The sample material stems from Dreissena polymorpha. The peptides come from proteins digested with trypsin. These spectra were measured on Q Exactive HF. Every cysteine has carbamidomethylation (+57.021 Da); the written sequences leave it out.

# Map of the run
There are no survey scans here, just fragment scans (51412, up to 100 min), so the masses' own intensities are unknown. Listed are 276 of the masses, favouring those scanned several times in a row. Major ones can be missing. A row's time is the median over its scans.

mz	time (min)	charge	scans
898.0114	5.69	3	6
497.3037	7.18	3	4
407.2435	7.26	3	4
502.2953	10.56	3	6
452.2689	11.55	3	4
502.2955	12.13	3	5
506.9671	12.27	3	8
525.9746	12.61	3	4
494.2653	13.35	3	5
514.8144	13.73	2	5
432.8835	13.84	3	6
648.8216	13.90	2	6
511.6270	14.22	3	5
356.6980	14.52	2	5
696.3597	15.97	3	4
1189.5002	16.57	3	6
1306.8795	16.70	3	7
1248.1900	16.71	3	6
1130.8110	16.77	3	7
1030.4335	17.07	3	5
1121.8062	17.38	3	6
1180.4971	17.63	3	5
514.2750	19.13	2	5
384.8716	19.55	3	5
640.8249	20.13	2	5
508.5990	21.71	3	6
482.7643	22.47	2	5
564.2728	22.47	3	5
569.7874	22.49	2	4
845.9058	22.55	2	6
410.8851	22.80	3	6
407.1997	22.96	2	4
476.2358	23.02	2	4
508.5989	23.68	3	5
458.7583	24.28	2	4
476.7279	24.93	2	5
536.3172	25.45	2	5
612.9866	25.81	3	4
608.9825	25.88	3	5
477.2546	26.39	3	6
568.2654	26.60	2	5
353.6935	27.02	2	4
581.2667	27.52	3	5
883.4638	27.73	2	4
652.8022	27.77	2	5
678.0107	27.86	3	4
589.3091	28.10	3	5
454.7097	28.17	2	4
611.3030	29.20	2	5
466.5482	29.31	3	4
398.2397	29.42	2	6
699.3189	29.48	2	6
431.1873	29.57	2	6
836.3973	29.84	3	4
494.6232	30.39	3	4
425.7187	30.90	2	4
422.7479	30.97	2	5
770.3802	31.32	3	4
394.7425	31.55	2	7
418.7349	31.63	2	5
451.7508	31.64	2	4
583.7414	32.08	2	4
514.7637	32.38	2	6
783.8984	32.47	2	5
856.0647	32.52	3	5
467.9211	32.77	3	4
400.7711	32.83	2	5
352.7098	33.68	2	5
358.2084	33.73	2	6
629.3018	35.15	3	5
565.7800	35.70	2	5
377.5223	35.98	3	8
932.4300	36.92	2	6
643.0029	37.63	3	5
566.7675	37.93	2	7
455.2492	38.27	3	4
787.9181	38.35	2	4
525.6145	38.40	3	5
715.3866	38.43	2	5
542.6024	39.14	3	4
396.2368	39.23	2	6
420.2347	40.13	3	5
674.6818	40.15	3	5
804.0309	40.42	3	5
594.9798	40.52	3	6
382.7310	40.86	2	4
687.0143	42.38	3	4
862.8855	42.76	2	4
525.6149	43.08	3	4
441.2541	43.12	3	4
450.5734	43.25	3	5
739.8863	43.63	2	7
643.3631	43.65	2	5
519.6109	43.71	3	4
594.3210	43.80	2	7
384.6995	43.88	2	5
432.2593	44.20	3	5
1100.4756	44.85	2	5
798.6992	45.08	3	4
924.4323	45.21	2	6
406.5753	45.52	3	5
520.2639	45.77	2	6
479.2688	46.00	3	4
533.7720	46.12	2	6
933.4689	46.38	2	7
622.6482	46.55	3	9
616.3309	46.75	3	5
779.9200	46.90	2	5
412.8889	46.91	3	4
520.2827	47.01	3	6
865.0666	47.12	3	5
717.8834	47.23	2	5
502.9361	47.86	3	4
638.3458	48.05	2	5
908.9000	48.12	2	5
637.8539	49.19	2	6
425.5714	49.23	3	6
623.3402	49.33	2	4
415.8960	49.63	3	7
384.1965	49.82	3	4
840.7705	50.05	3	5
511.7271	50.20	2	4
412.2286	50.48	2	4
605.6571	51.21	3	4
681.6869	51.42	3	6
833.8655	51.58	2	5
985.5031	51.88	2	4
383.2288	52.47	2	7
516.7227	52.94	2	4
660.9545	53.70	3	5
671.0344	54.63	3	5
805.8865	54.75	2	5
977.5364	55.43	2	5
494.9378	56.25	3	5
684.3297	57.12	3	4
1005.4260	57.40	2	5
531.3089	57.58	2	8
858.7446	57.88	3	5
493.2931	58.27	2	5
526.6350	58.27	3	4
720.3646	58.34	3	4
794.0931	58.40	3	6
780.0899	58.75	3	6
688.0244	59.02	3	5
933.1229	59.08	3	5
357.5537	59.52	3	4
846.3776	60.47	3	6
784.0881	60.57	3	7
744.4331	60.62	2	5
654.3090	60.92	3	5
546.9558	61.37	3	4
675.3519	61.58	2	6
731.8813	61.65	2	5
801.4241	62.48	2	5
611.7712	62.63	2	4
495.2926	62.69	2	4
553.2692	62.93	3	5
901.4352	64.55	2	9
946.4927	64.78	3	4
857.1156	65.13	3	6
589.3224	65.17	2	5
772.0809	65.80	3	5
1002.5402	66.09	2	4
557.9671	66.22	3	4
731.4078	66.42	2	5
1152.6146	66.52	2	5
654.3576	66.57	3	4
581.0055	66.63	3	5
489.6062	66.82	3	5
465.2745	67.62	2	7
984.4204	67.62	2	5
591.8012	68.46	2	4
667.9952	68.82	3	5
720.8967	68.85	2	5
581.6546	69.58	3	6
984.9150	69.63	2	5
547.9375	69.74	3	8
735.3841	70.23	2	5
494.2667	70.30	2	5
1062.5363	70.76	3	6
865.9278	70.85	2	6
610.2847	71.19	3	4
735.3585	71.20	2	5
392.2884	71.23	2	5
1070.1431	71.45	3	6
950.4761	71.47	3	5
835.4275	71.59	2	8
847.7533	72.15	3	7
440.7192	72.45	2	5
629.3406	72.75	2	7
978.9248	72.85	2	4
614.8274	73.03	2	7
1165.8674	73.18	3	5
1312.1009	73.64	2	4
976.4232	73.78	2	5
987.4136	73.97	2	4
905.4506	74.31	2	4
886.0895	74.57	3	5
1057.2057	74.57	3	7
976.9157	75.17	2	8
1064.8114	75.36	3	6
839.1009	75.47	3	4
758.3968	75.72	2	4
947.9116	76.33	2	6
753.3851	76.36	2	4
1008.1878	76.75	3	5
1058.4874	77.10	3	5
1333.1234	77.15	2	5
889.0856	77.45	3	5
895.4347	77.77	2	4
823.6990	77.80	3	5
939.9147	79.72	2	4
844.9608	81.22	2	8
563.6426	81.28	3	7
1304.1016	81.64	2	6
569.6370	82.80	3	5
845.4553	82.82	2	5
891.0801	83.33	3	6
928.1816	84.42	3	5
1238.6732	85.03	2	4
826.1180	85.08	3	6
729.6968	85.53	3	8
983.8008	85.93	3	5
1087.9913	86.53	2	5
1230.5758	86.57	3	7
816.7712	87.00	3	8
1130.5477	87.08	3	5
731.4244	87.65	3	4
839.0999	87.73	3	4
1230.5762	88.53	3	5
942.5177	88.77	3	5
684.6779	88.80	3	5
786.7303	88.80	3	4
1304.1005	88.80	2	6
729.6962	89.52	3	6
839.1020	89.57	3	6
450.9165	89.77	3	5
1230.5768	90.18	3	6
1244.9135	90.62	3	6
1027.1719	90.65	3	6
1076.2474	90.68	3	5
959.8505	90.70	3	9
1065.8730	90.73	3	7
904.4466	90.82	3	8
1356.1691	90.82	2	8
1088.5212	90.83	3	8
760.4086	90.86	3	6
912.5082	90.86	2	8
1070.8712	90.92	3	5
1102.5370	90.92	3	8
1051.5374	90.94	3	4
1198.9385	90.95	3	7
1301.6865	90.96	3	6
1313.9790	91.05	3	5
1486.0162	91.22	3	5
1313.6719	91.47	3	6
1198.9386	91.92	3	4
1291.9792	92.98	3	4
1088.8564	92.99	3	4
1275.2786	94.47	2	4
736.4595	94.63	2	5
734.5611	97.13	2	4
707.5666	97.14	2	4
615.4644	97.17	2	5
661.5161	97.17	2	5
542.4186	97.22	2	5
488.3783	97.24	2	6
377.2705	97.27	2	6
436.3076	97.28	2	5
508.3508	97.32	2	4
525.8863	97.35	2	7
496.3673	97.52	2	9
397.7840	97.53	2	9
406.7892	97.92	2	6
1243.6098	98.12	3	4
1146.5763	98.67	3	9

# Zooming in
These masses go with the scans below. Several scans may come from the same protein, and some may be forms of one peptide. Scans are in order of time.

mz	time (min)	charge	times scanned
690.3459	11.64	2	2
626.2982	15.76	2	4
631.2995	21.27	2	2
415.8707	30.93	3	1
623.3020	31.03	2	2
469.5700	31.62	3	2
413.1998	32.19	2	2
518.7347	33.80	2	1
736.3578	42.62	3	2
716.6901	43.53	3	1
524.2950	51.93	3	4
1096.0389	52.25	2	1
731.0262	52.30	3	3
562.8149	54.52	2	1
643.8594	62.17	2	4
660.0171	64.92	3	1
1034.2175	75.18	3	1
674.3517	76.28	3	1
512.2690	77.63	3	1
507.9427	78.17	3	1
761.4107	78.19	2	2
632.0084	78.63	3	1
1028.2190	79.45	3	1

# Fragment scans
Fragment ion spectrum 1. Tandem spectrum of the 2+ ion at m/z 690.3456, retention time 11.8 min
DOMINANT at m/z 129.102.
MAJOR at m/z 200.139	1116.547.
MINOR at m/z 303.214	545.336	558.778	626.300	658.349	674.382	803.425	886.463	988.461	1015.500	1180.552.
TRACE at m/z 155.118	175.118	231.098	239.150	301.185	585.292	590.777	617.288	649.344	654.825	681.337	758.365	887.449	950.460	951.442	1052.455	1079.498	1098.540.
Interpreted peaks: 129.102 = y1-H2O, 200.139 = b2, 301.185 = b3, 303.214 = y2, 545.336 = y4, 558.778 = y9-CH4SO 2+, 590.777 = y9 2+, 617.288 = b10 2+, 654.825 = y10 2+, 658.349 = precursor-CH4SO 2+, 674.382 = y5, 681.337 = precursor-H2O 2+, 803.425 = y6, 886.463 = y7-CH4SO, 950.460 = y7, 1015.500 = y8-CH4SO, 1079.498 = y8, 1116.547 = y9-CH4SO, 1180.552 = y9
Putative peptide: AKTEM(ox)EELERK
Estimated confidence: 99%
Could also be: nothing close

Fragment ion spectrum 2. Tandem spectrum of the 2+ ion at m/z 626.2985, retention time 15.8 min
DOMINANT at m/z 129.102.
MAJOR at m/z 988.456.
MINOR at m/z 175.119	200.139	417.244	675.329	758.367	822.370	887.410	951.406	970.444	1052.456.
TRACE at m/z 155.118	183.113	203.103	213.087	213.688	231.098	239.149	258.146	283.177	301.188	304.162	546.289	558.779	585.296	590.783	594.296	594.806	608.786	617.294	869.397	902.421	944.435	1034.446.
Relative to scan 1, the neutral mass is about 128.09 Da lighter. Recurring here: scan 1's b2 and b3. Moved by the same mass: that scan's y2 to 175.119 (y1 here), y4 to 417.244 (y3 here), y5 to 546.289 (y4 here), y6 to 675.329 (y5 here), y7 to 822.370 (y6 here).
Interpreted peaks: 175.119 = y1, 183.113 = b2-NH3, 200.139 = b2, 283.177 = b3-H2O, 301.188 = b3, 304.162 = y2, 417.244 = y3, 546.289 = y4, 558.779 = y9-CH4SO 2+, 590.783 = y9 2+, 594.296 = precursor-CH4SO 2+, 617.294 = precursor-H2O 2+, 675.329 = y5, 758.367 = y6-CH4SO, 822.370 = y6, 887.410 = y7-CH4SO, 951.406 = y7, 988.456 = y8-CH4SO, 1034.446 = y8-H2O, 1052.456 = y8
Putative peptide: AKTEM(ox)EELER
Estimated confidence: 99%
Could also be: nothing close

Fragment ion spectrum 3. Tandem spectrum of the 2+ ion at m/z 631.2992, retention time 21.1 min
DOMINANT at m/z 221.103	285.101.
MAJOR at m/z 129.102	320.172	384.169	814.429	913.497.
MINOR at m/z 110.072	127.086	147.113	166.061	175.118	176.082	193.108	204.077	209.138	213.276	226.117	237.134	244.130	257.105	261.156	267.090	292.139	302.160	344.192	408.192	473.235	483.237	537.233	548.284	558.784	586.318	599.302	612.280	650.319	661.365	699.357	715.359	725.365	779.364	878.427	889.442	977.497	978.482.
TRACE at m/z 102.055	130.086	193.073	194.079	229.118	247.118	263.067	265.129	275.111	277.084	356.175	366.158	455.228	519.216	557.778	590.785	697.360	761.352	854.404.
Interpreted peaks: 102.055 = imm(E), 110.072 = imm(H), 129.102 = y1-H2O, 130.086 = y1-NH3, 147.113 = y1, 209.138 = internal-HV-CO, 221.103 = b2-CH4SO, 229.118 = internal-VE, 237.134 = internal-HV, 244.130 = y2-NH3, 257.105 = a2, 261.156 = y2, 267.090 = b2-H2O, 277.084 = internal-EM(ox), 285.101 = b2, 320.172 = b3-CH4SO, 344.192 = y3-CH4SO, 356.175 = a3, 366.158 = b3-H2O, 384.169 = b3, 408.192 = y3, 473.235 = y4-CH4SO, 483.237 = b4, 519.216 = internal-EIEM(ox), 537.233 = y4, 548.284 = b5-CH4SO, 557.778 = y9 2+, 586.318 = y5-CH4SO, 599.302 = precursor-CH4SO 2+, 612.280 = b5, 650.319 = y5, 661.365 = b6-CH4SO, 715.359 = y6-CH4SO, 725.365 = b6, 761.352 = y6-H2O, 779.364 = y6, 814.429 = y7-CH4SO, 854.404 = b7, 878.427 = y7, 913.497 = y8-CH4SO, 977.497 = y8
Putative peptide: M(ox)HVVEIEM(ox)NK
Estimated confidence: 99%
Could also be: nothing close

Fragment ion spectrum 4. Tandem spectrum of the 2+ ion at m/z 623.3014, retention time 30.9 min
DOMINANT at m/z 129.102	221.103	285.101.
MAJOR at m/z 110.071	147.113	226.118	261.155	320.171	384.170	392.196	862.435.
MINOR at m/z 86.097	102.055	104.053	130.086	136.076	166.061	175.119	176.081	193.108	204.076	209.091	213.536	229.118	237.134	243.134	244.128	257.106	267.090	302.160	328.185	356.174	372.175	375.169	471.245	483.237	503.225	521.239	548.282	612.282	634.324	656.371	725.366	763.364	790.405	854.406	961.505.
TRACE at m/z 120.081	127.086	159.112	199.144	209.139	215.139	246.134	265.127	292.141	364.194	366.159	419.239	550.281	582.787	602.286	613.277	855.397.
Relative to scan 3, this peptide measures about 16.00 Da lighter. Shared peaks include scan 3's b2, b3, b4, b5, b6, b7, y1 and y2. Moved by the same mass: scan 3's y3 to 392.196, y4 to 521.239, y5 to 634.324, y6 to 763.364, y7 to 862.435.
Interpreted peaks: 86.097 = imm(L/I), 102.055 = imm(E), 104.053 = imm(M), 110.071 = imm(H), 129.102 = y1-H2O, 130.086 = y1-NH3, 147.113 = y1, 199.144 = internal-VV, 209.139 = internal-HV-CO, 215.139 = internal-EI-CO, 221.103 = b2-CH4SO, 229.118 = internal-VE, 237.134 = internal-HV, 243.134 = internal-EI, 244.128 = y2-NH3, 257.106 = a2, 261.155 = y2, 267.090 = b2-H2O, 285.101 = b2, 320.171 = b3-CH4SO, 328.185 = internal-VVE, 356.174 = a3, 366.159 = b3-H2O, 372.175 = internal-EIE, 375.169 = y3-NH3, 384.170 = b3, 392.196 = y3, 419.239 = b4-CH4SO, 471.245 = internal-VEIE, 483.237 = b4, 503.225 = y4-H2O, 521.239 = y4, 548.282 = b5-CH4SO, 612.282 = b5, 634.324 = y5, 725.366 = b6, 763.364 = y6, 790.405 = b7-CH4SO, 854.406 = b7, 862.435 = y7, 961.505 = y8
Putative peptide: M(ox)HVVEIEMNK
Estimated confidence: 99%
Could also be: nothing close

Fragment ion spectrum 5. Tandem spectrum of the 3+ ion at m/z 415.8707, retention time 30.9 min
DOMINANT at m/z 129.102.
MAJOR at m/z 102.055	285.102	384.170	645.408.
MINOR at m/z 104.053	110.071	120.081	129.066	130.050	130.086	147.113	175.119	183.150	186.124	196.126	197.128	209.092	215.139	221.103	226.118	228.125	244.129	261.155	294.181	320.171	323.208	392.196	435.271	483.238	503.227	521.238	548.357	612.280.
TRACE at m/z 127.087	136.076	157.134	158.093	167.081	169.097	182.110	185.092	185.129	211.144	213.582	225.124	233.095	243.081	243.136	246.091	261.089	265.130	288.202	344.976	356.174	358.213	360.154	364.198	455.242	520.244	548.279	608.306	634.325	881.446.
The same neutral mass as scan 4, at another charge and at about the same time. Shared peaks include scan 4's b3, b4, b5, y1, y2, y3, y4 and y5.
Interpreted peaks: 102.055 = imm(E), 104.053 = imm(M), 110.071 = imm(H), 129.102 = y1-H2O, 130.086 = y1-NH3, 147.113 = y1, 221.103 = b2-CH4SO, 244.129 = y2-NH3, 261.155 = y2, 285.102 = b2, 320.171 = b3-CH4SO, 356.174 = a3, 384.170 = b3, 392.196 = y3, 455.242 = a4, 483.238 = b4, 503.227 = y4-H2O, 521.238 = y4, 548.279 = b5-CH4SO, 612.280 = b5, 634.325 = y5
Putative peptide: M(ox)HVVEIEMNK
Estimated confidence: 99%
Could also be: nothing close

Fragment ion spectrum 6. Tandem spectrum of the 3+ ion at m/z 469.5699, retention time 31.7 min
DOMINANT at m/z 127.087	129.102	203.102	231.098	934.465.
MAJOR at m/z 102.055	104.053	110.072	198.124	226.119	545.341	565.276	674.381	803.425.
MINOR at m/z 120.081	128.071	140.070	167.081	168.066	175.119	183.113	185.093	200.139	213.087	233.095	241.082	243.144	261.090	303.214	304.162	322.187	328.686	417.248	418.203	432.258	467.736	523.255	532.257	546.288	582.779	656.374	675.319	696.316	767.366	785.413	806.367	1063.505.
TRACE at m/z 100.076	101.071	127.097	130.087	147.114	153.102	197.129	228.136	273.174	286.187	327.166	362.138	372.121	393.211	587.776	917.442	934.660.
Against scan 1, this peptide measures about 27.01 Da heavier. Recurring here: that scan's y2, y4, y5 and y6.
Interpreted peaks: 102.055 = imm(E), 104.053 = imm(M), 129.102 = y1-H2O, 130.087 = y1-NH3, 147.114 = y1, 226.119 = b2-NH3, 243.144 = b2, 273.174 = y4 2+, 286.187 = y2-NH3, 303.214 = y2, 327.166 = b3-NH3, 328.686 = y5-H2O 2+, 362.138 = internal-TEM, 393.211 = y6-H2O 2+, 432.258 = y3, 467.736 = y7 2+, 523.255 = y8-H2O 2+, 532.257 = y8 2+, 545.341 = y4, 582.779 = y9 2+, 656.374 = y5-H2O, 674.381 = y5, 785.413 = y6-H2O, 803.425 = y6, 917.442 = y7-NH3, 934.465 = y7, 1063.505 = y8
Putative peptide: AK(carb)TEMEELERK
Estimated confidence: 85%
Could also be: nothing close

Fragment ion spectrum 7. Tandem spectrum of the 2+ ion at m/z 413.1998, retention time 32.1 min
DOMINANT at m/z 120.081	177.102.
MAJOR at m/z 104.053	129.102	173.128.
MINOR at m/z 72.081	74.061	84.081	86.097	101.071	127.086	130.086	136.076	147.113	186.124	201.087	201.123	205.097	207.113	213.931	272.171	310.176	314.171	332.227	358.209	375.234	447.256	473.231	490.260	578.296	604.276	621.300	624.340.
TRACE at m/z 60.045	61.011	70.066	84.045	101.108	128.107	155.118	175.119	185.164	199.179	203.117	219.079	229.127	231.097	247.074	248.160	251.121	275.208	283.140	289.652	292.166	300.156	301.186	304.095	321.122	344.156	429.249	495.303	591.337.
Interpreted peaks: 84.081 = imm(K-NH3), 101.108 = imm(K), 104.053 = imm(M), 120.081 = imm(F), 129.102 = y1-H2O, 130.086 = y1-NH3, 147.113 = y1, 177.102 = a2, 205.097 = b2, 219.079 = internal-MD-CO, 229.127 = internal-GK(carb), 247.074 = internal-MD, 301.186 = y2-NH3, 304.095 = internal-MDG, 344.156 = internal-DGK(carb), 358.209 = y3-NH3, 375.234 = y3, 473.231 = y4-NH3, 490.260 = y4, 604.276 = y5-NH3, 621.300 = y5
Putative peptide: GFMDGK(carb)K
Estimated confidence: 60%
Could also be: (carb)-GFMDGKK (prob. 20%)
Same sequence; the site is what is uncertain.

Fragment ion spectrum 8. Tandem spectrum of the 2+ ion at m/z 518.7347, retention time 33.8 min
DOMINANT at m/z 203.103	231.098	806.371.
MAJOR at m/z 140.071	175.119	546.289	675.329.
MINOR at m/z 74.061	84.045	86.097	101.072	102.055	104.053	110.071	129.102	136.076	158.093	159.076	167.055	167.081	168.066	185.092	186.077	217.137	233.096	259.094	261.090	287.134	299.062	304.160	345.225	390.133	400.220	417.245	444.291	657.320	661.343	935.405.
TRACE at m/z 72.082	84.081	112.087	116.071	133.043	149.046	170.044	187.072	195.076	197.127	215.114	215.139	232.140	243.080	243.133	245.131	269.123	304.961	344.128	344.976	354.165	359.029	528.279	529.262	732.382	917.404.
Against scan 2, the neutral mass is about 215.13 Da lighter. Shared peaks include scan 2's y1, y2, y3, y4 and y5.
Interpreted peaks: 74.061 = a1, 84.045 = imm(E-H2O), 86.097 = imm(L/I), 102.055 = imm(E), 104.053 = imm(M), 112.087 = imm(R-NH3), 158.093 = y1-NH3, 175.119 = y1, 203.103 = a2, 215.139 = internal-EL-CO, 231.098 = b2, 233.096 = internal-EM-CO, 243.080 = internal-EM-H2O, 243.133 = internal-EL, 259.094 = internal-EE, 261.090 = internal-EM, 287.134 = y2-NH3, 304.160 = y2, 344.128 = b3-H2O, 390.133 = internal-EME, 400.220 = y3-NH3, 417.245 = y3, 528.279 = y4-H2O, 529.262 = y4-NH3, 546.289 = y4, 657.320 = y5-H2O, 675.329 = y5, 806.371 = y6, 917.404 = y7-H2O, 935.405 = y7
Putative peptide: TEMEELER
Estimated confidence: 99%
Could also be: nothing close

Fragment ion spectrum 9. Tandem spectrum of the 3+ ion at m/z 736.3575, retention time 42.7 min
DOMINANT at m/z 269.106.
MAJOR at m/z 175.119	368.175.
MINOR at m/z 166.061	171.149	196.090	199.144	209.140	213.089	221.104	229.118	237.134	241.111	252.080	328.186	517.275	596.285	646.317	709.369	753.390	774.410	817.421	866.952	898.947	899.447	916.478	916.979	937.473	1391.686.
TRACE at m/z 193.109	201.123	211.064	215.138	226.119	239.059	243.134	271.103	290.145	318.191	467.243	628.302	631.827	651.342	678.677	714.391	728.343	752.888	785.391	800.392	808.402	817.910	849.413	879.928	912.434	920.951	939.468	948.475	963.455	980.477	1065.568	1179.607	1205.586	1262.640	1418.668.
Interpreted peaks: none made
Putative peptide: unknown

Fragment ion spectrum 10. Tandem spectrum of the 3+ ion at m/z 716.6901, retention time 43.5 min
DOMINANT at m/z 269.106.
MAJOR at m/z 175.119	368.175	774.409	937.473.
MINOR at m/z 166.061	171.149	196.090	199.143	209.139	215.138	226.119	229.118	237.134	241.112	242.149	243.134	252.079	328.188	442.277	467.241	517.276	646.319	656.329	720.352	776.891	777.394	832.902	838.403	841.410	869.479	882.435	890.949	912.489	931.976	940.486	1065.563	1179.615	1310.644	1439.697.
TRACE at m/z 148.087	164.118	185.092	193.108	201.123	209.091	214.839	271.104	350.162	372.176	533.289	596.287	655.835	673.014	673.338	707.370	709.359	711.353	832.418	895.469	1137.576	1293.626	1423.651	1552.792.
Interpreted peaks: 171.149 = internal-VV-CO, 175.119 = y1, 199.143 = internal-VV, 201.123 = internal-VE-CO, 209.139 = internal-HV-CO, 215.138 = internal-EI-CO, 229.118 = internal-VE, 237.134 = internal-HV, 241.112 = a2, 243.134 = internal-EI, 269.106 = b2, 328.188 = internal-VVE, 350.162 = b3-H2O, 368.175 = b3, 372.176 = internal-EIE, 467.241 = b4, 517.276 = y4, 533.289 = y8 2+, 596.287 = b5, 646.319 = y5, 655.835 = y10 2+, 673.014 = y16 3+, 709.359 = b6, 711.353 = y11-H2O 2+, 720.352 = y11 2+, 774.409 = y6, 776.891 = y12 2+, 777.394 = y12 2+ isotope, 832.418 = y13-H2O 2+, 832.902 = y13-NH3 2+, 838.403 = b7, 841.410 = y13 2+, 882.435 = y14-NH3 2+, 890.949 = y14 2+, 931.976 = y15-NH3 2+, 937.473 = y7, 940.486 = y15 2+, 1065.563 = y8, 1179.615 = y9, 1293.626 = y10-NH3, 1310.644 = y10, 1439.697 = y11, 1552.792 = y12
Putative peptide: MHVVEIEMNKYKENLDR
Estimated confidence: 99%
Could also be: nothing close

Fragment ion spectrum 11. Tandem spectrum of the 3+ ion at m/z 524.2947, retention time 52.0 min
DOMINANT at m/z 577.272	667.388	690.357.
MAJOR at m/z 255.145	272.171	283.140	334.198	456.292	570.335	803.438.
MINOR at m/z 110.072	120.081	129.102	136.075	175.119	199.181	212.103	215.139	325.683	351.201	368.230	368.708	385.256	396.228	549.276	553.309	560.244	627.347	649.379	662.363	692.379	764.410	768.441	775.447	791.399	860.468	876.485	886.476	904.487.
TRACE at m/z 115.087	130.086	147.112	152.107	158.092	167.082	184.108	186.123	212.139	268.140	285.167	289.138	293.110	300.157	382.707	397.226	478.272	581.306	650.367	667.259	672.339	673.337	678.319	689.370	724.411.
Interpreted peaks: 136.075 = imm(Y), 158.092 = y1-NH3, 175.119 = y1, 184.108 = internal-PN-CO, 212.103 = internal-PN, 215.139 = internal-LT, 255.145 = y2-NH3, 268.140 = b2-NH3, 272.171 = y2, 283.140 = internal-PNA, 285.167 = b2, 289.138 = b4 2+, 325.683 = y6-NH3 2+, 334.198 = y6 2+, 368.230 = y3-NH3, 385.256 = y3, 456.292 = y4, 549.276 = a4, 553.309 = y5-NH3, 560.244 = b4-NH3, 570.335 = y5, 577.272 = b4, 662.363 = a5, 667.388 = y6, 690.357 = b5, 768.441 = y7, 775.447 = a6, 803.438 = b6, 886.476 = b7-H2O, 904.487 = b7
Putative peptide: QRYEILTPNAIPR
Estimated confidence: 99%
Could also be: nothing close

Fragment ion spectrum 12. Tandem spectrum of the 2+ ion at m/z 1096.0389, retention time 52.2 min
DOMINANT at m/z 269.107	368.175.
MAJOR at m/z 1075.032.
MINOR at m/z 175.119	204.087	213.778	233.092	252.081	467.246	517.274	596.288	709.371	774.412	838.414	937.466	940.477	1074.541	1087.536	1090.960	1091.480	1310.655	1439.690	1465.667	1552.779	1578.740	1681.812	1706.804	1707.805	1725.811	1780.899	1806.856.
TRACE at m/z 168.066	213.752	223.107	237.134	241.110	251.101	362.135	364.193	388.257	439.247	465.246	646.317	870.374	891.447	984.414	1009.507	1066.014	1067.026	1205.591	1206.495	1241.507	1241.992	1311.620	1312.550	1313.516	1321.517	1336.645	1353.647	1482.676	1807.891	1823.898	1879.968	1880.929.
Compared with scan 10, this peptide measures about 43.01 Da heavier. Shared peaks include scan 10's b5, b6, b7, y1, y4, y5, y6 and y7.
Interpreted peaks: 175.119 = y1, 237.134 = internal-HV, 241.110 = a2, 269.107 = b2, 368.175 = b3, 439.247 = a4, 465.246 = internal-HVVE, 467.246 = b4, 517.274 = y4, 596.288 = b5, 646.317 = y5, 709.371 = b6, 774.412 = y6, 838.414 = b7, 937.466 = y7, 1205.591 = y9-NH3, 1336.645 = y10-NH3, 1465.667 = y11-NH3, 1706.804 = y13-H2O, 1707.805 = y13-NH3, 1806.856 = y14-NH3, 1823.898 = y14
Putative peptide: MHVVEIEMNK(carb)YKENLDR
Estimated confidence: 85%
Could also be: nothing close

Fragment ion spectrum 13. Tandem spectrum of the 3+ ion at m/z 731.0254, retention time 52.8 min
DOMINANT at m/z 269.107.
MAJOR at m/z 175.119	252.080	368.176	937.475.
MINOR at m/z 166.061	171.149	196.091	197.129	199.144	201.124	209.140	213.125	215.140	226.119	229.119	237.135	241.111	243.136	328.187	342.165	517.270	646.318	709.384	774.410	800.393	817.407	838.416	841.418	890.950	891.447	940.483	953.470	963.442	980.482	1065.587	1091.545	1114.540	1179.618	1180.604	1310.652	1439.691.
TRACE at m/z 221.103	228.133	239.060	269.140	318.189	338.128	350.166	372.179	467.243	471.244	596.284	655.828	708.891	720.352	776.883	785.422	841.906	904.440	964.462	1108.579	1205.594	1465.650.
Same neutral mass and time as scan 12, whose b4, b5, b6, b7, y4, y5, y6 and y7 recur. So this is probably the same peptide, although on its own this scan gives no match.
Interpreted peaks: none made
Putative peptide: not identified

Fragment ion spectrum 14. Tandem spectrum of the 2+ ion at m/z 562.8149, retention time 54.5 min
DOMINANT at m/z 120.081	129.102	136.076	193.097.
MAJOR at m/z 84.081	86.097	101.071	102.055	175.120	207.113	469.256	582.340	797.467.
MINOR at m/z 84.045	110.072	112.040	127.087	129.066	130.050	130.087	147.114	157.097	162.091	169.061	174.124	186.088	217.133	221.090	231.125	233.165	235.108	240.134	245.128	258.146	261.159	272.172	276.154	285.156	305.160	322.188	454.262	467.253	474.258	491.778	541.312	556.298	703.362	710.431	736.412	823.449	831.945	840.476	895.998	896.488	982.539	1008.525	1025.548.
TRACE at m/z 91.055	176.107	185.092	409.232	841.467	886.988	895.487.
Interpreted peaks: 84.045 = imm(Q-NH3), 86.097 = imm(L/I), 101.071 = imm(Q), 120.081 = imm(F), 129.102 = a2, 157.097 = b2, 175.120 = y1, 285.156 = b3, 305.160 = y2-NH3, 322.188 = y2, 469.256 = y3, 582.340 = y4, 736.412 = y5-NH3, 823.449 = y6-NH3, 840.476 = y6, 1008.525 = y8-NH3, 1025.548 = y8
Putative peptide: VGQSK(carb)IFFR
Estimated confidence: 85%
Could also be: nothing close

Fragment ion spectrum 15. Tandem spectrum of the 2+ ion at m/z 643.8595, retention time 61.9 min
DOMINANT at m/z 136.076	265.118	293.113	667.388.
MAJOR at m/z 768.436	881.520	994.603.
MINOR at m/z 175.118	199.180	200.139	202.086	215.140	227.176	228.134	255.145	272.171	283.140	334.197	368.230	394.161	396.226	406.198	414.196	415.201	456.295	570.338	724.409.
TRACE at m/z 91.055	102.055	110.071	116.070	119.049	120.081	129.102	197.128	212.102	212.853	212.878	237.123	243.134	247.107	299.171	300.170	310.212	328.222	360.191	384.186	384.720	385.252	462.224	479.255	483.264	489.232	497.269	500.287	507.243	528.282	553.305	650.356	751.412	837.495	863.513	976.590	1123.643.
Against scan 11, this peptide measures about 284.16 Da lighter. The peaks in common include scan 11's y1, y2, y3, y4, y5, y6, y6 2+ and y7. Shifted by that mass: that scan's b4 to 293.113 (b2 here), b5 to 406.198 (b3 here).
Interpreted peaks: 102.055 = imm(E), 136.076 = imm(Y), 175.118 = y1, 197.128 = internal-LT-H2O, 199.180 = internal-IL-CO, 212.102 = internal-PN, 215.140 = internal-LT, 227.176 = internal-IL, 243.134 = internal-EI, 255.145 = y2-NH3, 265.118 = a2, 272.171 = y2, 283.140 = internal-PNA, 293.113 = b2, 299.171 = internal-NAI, 310.212 = internal-ILT-H2O, 328.222 = internal-ILT, 334.197 = y6 2+, 368.230 = y3-NH3, 384.186 = internal-TPNA, 384.720 = y7 2+, 385.252 = y3, 396.226 = internal-PNAI, 406.198 = b3, 456.295 = y4, 553.305 = y5-NH3, 570.338 = y5, 650.356 = y6-NH3, 667.388 = y6, 751.412 = y7-NH3, 768.436 = y7, 863.513 = y8-H2O, 881.520 = y8, 976.590 = y9-H2O, 994.603 = y9, 1123.643 = y10
Putative peptide: YEILTPNAIPR
Estimated confidence: 99%
Could also be: nothing close

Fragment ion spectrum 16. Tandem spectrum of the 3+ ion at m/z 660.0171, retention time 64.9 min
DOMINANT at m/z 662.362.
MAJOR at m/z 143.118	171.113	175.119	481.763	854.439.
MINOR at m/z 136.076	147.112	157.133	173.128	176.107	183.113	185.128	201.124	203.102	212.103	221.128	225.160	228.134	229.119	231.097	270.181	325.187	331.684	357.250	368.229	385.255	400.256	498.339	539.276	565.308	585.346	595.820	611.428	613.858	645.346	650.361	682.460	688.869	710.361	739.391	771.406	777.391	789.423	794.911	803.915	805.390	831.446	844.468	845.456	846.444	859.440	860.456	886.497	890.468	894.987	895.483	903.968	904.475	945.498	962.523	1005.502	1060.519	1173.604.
Interpreted peaks: 136.076 = imm(Y), 143.118 = a2, 171.113 = b2, 175.119 = y1, 325.187 = internal-PNL, 331.684 = y5 2+, 565.308 = y4, 662.362 = y5, 771.406 = b7-H2O, 777.391 = y6, 789.423 = b7, 860.456 = b8, 890.468 = y7, 904.475 = y15 2+, 945.498 = y16-NH3 2+, 1005.502 = y8
Putative peptide: AVEKM(ox)ITALDLDPNLYR
Estimated confidence: 99%
Could also be: nothing close

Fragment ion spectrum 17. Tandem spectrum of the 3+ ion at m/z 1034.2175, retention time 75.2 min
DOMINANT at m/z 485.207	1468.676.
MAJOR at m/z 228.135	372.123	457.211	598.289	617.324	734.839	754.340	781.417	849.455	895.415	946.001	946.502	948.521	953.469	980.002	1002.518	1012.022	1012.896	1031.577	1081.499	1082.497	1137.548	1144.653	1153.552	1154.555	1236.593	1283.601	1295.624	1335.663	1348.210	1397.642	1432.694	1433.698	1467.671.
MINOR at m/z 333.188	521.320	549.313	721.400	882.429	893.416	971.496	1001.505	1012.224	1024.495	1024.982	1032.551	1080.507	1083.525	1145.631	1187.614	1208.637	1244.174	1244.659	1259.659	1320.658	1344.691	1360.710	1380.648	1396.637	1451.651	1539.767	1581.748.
Interpreted peaks: 228.135 = b3, 521.320 = a6, 549.313 = b6, 721.400 = y6, 781.417 = b14 2+, 849.455 = y7, 946.001 = b17 2+, 946.502 = b17 2+ isotope, 948.521 = y8, 1187.614 = b11-H2O, 1208.637 = y10, 1320.658 = b12, 1335.663 = y22-NH3 2+, 1360.710 = y12-CH4SO
Putative peptide: AGVLAHLEEERDLKLTDIM(ox)VQFQALSR with an M+2 precursor
Estimated confidence: 90%
Could also be: nothing close

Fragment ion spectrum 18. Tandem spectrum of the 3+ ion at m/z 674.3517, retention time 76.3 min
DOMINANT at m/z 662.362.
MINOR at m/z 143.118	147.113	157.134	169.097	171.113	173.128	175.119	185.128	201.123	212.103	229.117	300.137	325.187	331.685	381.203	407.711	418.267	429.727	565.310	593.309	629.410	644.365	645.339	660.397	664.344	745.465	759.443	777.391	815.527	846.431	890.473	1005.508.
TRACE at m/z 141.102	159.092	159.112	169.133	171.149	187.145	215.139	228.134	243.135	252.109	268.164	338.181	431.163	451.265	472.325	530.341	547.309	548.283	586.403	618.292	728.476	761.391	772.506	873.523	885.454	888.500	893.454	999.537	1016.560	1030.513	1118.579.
Relative to scan 16, the neutral mass is about 43.00 Da heavier. Recurring here: scan 16's b2, y1, y4, y5, y5 2+, y6, y7 and y8.
Interpreted peaks: 143.118 = a2, 157.134 = internal-AL-CO, 171.113 = b2, 175.119 = y1, 185.128 = internal-AL, 187.145 = internal-IT-CO, 201.123 = internal-VE-CO, 212.103 = internal-PN, 215.139 = internal-IT, 228.134 = internal-NL, 229.117 = internal-VE, 325.187 = internal-PNL, 331.685 = y5 2+, 338.181 = y2, 407.711 = b7-H2O 2+, 451.265 = y3, 548.283 = y4-NH3, 565.310 = y4, 618.292 = b5, 645.339 = y5-NH3, 662.362 = y5, 777.391 = y6, 885.454 = b8-H2O, 890.473 = y7, 1005.508 = y8, 1118.579 = y9
Putative peptide: AVEK(carb)M(ox)ITALDLDPNLYR
Estimated confidence: 90%
Could also be: nothing close

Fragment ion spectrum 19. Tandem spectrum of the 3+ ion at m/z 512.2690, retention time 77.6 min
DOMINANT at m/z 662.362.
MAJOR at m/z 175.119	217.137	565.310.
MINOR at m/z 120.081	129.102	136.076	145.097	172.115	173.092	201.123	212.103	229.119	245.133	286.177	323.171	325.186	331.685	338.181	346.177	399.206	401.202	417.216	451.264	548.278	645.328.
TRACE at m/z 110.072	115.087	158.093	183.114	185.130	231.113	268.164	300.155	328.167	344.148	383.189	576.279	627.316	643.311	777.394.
Relative to scan 16, this peptide measures about 443.24 Da lighter. The peaks in common include that scan's y1, y4, y5, y5 2+ and y6. Moved by the same mass: scan 16's b7 to 346.177 (b3 here), b8 to 417.216 (b4 here).
Interpreted peaks: 136.076 = imm(Y), 145.097 = internal-TA-CO, 158.093 = y1-NH3, 173.092 = internal-TA, 175.119 = y1, 185.130 = internal-AL, 201.123 = internal-LD-CO, 212.103 = internal-PN, 217.137 = a2, 229.119 = internal-LD, 245.133 = b2, 268.164 = internal-ITA-H2O, 286.177 = internal-ITA, 300.155 = internal-ALD, 323.171 = y5-NH3 2+, 325.186 = internal-PNL, 328.167 = b3-H2O, 331.685 = y5 2+, 338.181 = y2, 344.148 = internal-DLD, 346.177 = b3, 399.206 = b4-H2O, 401.202 = internal-TALD, 417.216 = b4, 451.264 = y3, 548.278 = y4-NH3, 565.310 = y4, 627.316 = b6-H2O, 645.328 = b6, 662.362 = y5, 777.394 = y6
Putative peptide: MITALDLDPNLYR
Estimated confidence: 99%
Could also be: nothing close

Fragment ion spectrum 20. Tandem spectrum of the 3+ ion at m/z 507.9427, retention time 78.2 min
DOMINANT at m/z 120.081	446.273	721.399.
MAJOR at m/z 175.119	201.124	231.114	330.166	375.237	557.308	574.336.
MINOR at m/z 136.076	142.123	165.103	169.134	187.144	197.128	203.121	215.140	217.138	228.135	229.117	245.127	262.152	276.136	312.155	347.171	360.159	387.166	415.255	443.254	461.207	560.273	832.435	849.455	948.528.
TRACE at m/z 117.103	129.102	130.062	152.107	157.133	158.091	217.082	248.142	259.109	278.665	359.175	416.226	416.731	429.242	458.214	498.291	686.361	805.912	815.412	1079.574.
Interpreted peaks: 120.081 = imm(F), 158.091 = y1-NH3, 175.119 = y1, 187.144 = a2, 197.128 = b2-H2O, 201.124 = internal-LS, 215.140 = b2, 217.082 = internal-TD, 228.135 = internal-VQ, 229.117 = internal-DI, 245.127 = y2-NH3, 248.142 = internal-QF-CO, 262.152 = y2, 276.136 = internal-QF, 278.665 = y5-H2O 2+, 312.155 = b3-H2O, 330.166 = b3, 347.171 = internal-FQA, 359.175 = internal-MVQ, 360.159 = internal-DIM, 375.237 = y3, 415.255 = a4, 416.226 = y7-H2O 2+, 429.242 = y4-NH3, 443.254 = b4, 446.273 = y4, 461.207 = internal-TDIM, 557.308 = y5-NH3, 574.336 = y5, 721.399 = y6, 832.435 = y7-NH3, 849.455 = y7, 948.528 = y8, 1079.574 = y9
Putative peptide: LTDIMVQFQALSR
Estimated confidence: 99%
Could also be: nothing close

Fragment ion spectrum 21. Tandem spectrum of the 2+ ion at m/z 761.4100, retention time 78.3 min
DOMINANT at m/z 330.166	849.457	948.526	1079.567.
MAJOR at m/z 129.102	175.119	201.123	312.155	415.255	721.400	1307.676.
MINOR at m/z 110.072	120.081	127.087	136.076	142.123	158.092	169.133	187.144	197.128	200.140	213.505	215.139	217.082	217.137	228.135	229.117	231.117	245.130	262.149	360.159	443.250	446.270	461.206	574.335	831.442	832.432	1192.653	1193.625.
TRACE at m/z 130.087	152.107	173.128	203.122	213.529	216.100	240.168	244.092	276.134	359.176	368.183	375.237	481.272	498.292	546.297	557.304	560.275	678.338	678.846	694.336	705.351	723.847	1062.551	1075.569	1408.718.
The same neutral mass as scan 20, in a different charge state and at about the same time. Recurring here: that scan's y2, y3, y4, y5, y6, y7, y8 and y9.
Interpreted peaks: 120.081 = imm(F), 158.092 = y1-NH3, 173.128 = internal-LS-CO, 175.119 = y1, 187.144 = a2, 197.128 = b2-H2O, 200.140 = internal-VQ-CO, 201.123 = internal-LS, 203.122 = internal-MV-CO, 215.139 = b2, 217.082 = internal-TD, 217.137 = internal-IM-CO, 228.135 = internal-VQ, 229.117 = internal-DI, 231.117 = internal-MV, 245.130 = internal-IM, 262.149 = y2, 276.134 = internal-QF, 312.155 = b3-H2O, 330.166 = b3, 359.176 = internal-MVQ, 360.159 = internal-DIM, 375.237 = y3, 415.255 = a4, 443.250 = b4, 446.270 = y4, 461.206 = internal-TDIM, 557.304 = y5-NH3, 574.335 = y5, 721.400 = y6, 831.442 = y7-H2O, 832.432 = y7-NH3, 849.457 = y7, 948.526 = y8, 1079.567 = y9, 1192.653 = y10, 1307.676 = y11, 1408.718 = y12
Putative peptide: LTDIMVQFQALSR
Estimated confidence: 99%
Could also be: nothing close

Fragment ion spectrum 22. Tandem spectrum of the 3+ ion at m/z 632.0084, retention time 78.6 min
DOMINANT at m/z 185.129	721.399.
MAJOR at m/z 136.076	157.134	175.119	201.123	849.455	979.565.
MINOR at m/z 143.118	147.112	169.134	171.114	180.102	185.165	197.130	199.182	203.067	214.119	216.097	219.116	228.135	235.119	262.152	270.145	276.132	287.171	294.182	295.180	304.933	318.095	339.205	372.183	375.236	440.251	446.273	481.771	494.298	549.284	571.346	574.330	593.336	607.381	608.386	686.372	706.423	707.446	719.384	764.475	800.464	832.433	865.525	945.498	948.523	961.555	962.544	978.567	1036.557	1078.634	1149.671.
Against scan 20, the neutral mass is about 372.20 Da heavier. Recurring here: that scan's y1, y2, y3, y4, y5, y6, y7 and y8.
Interpreted peaks: 175.119 = y1, 201.123 = a2, 262.152 = y2, 339.205 = b3-H2O, 375.236 = y3, 446.273 = y4, 571.346 = b5, 574.330 = y5, 686.372 = b6, 721.399 = y6, 832.433 = y7-NH3, 849.455 = y7, 948.523 = y8
Putative peptide: DLKLTDIM(ox)VQFQALSR
Estimated confidence: 99%
Could also be: nothing close

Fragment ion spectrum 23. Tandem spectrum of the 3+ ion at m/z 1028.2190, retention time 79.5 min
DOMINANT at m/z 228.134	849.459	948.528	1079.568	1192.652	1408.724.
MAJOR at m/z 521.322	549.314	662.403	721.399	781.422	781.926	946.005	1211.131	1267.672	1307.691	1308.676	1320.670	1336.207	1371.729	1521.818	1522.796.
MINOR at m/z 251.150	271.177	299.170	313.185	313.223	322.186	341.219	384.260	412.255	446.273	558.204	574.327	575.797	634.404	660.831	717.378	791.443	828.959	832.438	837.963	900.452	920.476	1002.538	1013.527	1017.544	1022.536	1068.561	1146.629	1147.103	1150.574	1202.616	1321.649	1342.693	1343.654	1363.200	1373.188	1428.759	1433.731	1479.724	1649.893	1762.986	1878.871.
Compared with scan 20, the neutral mass is about 1560.83 Da heavier. Shared peaks include scan 20's y4, y5, y6, y7, y8 and y9.
Interpreted peaks: 228.134 = b3, 251.150 = internal-HL, 313.185 = internal-QAL, 313.223 = a4, 322.186 = internal-LAH, 341.219 = b4, 384.260 = a5, 412.255 = b5, 446.273 = y4, 521.322 = a6, 549.314 = b6, 574.327 = y5, 634.404 = a7, 660.831 = b12 2+, 662.403 = b7, 717.378 = b13 2+, 721.399 = y6, 781.422 = b14 2+, 781.926 = b14 2+ isotope, 791.443 = b8, 828.959 = b15-H2O 2+, 832.438 = y7-NH3, 837.963 = b15 2+, 849.459 = y7, 920.476 = b9, 946.005 = b17 2+, 948.528 = y8, 1002.538 = b18 2+, 1022.536 = precursor-NH3 3+, 1079.568 = y9, 1192.652 = y10, 1202.616 = y20-NH3 2+, 1211.131 = y20 2+, 1267.672 = y21 2+, 1307.691 = y11, 1320.670 = b12, 1336.207 = y22 2+, 1363.200 = y23-NH3 2+, 1371.729 = y23 2+, 1408.724 = y12, 1433.731 = b13, 1521.818 = y13, 1649.893 = y14, 1762.986 = y15
Putative peptide: AGVLAHLEEERDLKLTDIMVQFQALSR
Estimated confidence: 99%
Could also be: nothing close

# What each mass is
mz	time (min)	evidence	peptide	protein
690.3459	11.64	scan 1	AKTEM(ox)EELERK	Myosin motor domain-containing protein (A0A9D4RDQ0)
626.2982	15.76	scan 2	AKTEM(ox)EELER	Myosin motor domain-containing protein (A0A9D4RDQ0)
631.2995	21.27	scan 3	M(ox)HVVEIEM(ox)NK	Myosin motor domain-containing protein (A0A9D4RDQ0)
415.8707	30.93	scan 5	M(ox)HVVEIEMNK	Myosin motor domain-containing protein (A0A9D4RDQ0)
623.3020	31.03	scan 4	M(ox)HVVEIEMNK	Myosin motor domain-containing protein (A0A9D4RDQ0)
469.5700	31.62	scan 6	AK(carb)TEMEELERK	Myosin motor domain-containing protein (A0A9D4RDQ0)
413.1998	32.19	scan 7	GFMDGK(carb)K (uncertain)	Myosin motor domain-containing protein (A0A9D4RDQ0), if the peptide is right
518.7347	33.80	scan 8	TEMEELER	Myosin motor domain-containing protein (A0A9D4RDQ0)
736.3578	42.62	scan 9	not assigned	-
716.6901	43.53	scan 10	MHVVEIEMNKYKENLDR	Myosin motor domain-containing protein (A0A9D4RDQ0)
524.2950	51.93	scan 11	QRYEILTPNAIPR	Myosin motor domain-containing protein (A0A9D4RDQ0)
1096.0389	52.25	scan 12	MHVVEIEMNK(carb)YKENLDR	Myosin motor domain-containing protein (A0A9D4RDQ0)
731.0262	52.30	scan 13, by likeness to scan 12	MHVVEIEMNK(carb)YKENLDR	Myosin motor domain-containing protein (A0A9D4RDQ0)
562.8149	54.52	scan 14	VGQSK(carb)IFFR	Myosin motor domain-containing protein (A0A9D4RDQ0)
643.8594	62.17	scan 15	YEILTPNAIPR	Myosin motor domain-containing protein (A0A9D4RDQ0)
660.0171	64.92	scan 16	AVEKM(ox)ITALDLDPNLYR	Myosin motor domain-containing protein (A0A9D4RDQ0)
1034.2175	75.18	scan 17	AGVLAHLEEERDLKLTDIM(ox)VQFQALSR with an M+2 precursor	Myosin motor domain-containing protein (A0A9D4RDQ0)
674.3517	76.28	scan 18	AVEK(carb)M(ox)ITALDLDPNLYR	Myosin motor domain-containing protein (A0A9D4RDQ0)
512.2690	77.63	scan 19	MITALDLDPNLYR	Myosin motor domain-containing protein (A0A9D4RDQ0)
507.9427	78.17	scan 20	LTDIMVQFQALSR	Myosin motor domain-containing protein (A0A9D4RDQ0)
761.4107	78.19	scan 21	LTDIMVQFQALSR	Myosin motor domain-containing protein (A0A9D4RDQ0)
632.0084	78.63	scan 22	DLKLTDIM(ox)VQFQALSR	Myosin motor domain-containing protein (A0A9D4RDQ0)
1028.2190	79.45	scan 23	AGVLAHLEEERDLKLTDIMVQFQALSR	Myosin motor domain-containing protein (A0A9D4RDQ0)

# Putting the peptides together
- Scans 1, 2, 3, 4, 5, 6, 8, 10, 11, 12, 14, 15, 16, 17, 18, 19, 20, 21, 22 and 23: 13 peptides of Myosin motor domain-containing protein (DPMN_026642, A0A9D4RDQ0). These scans cover residues 619-631, 639-691 and 747-774 of its 1856 residues. Scan 7 may belong here too.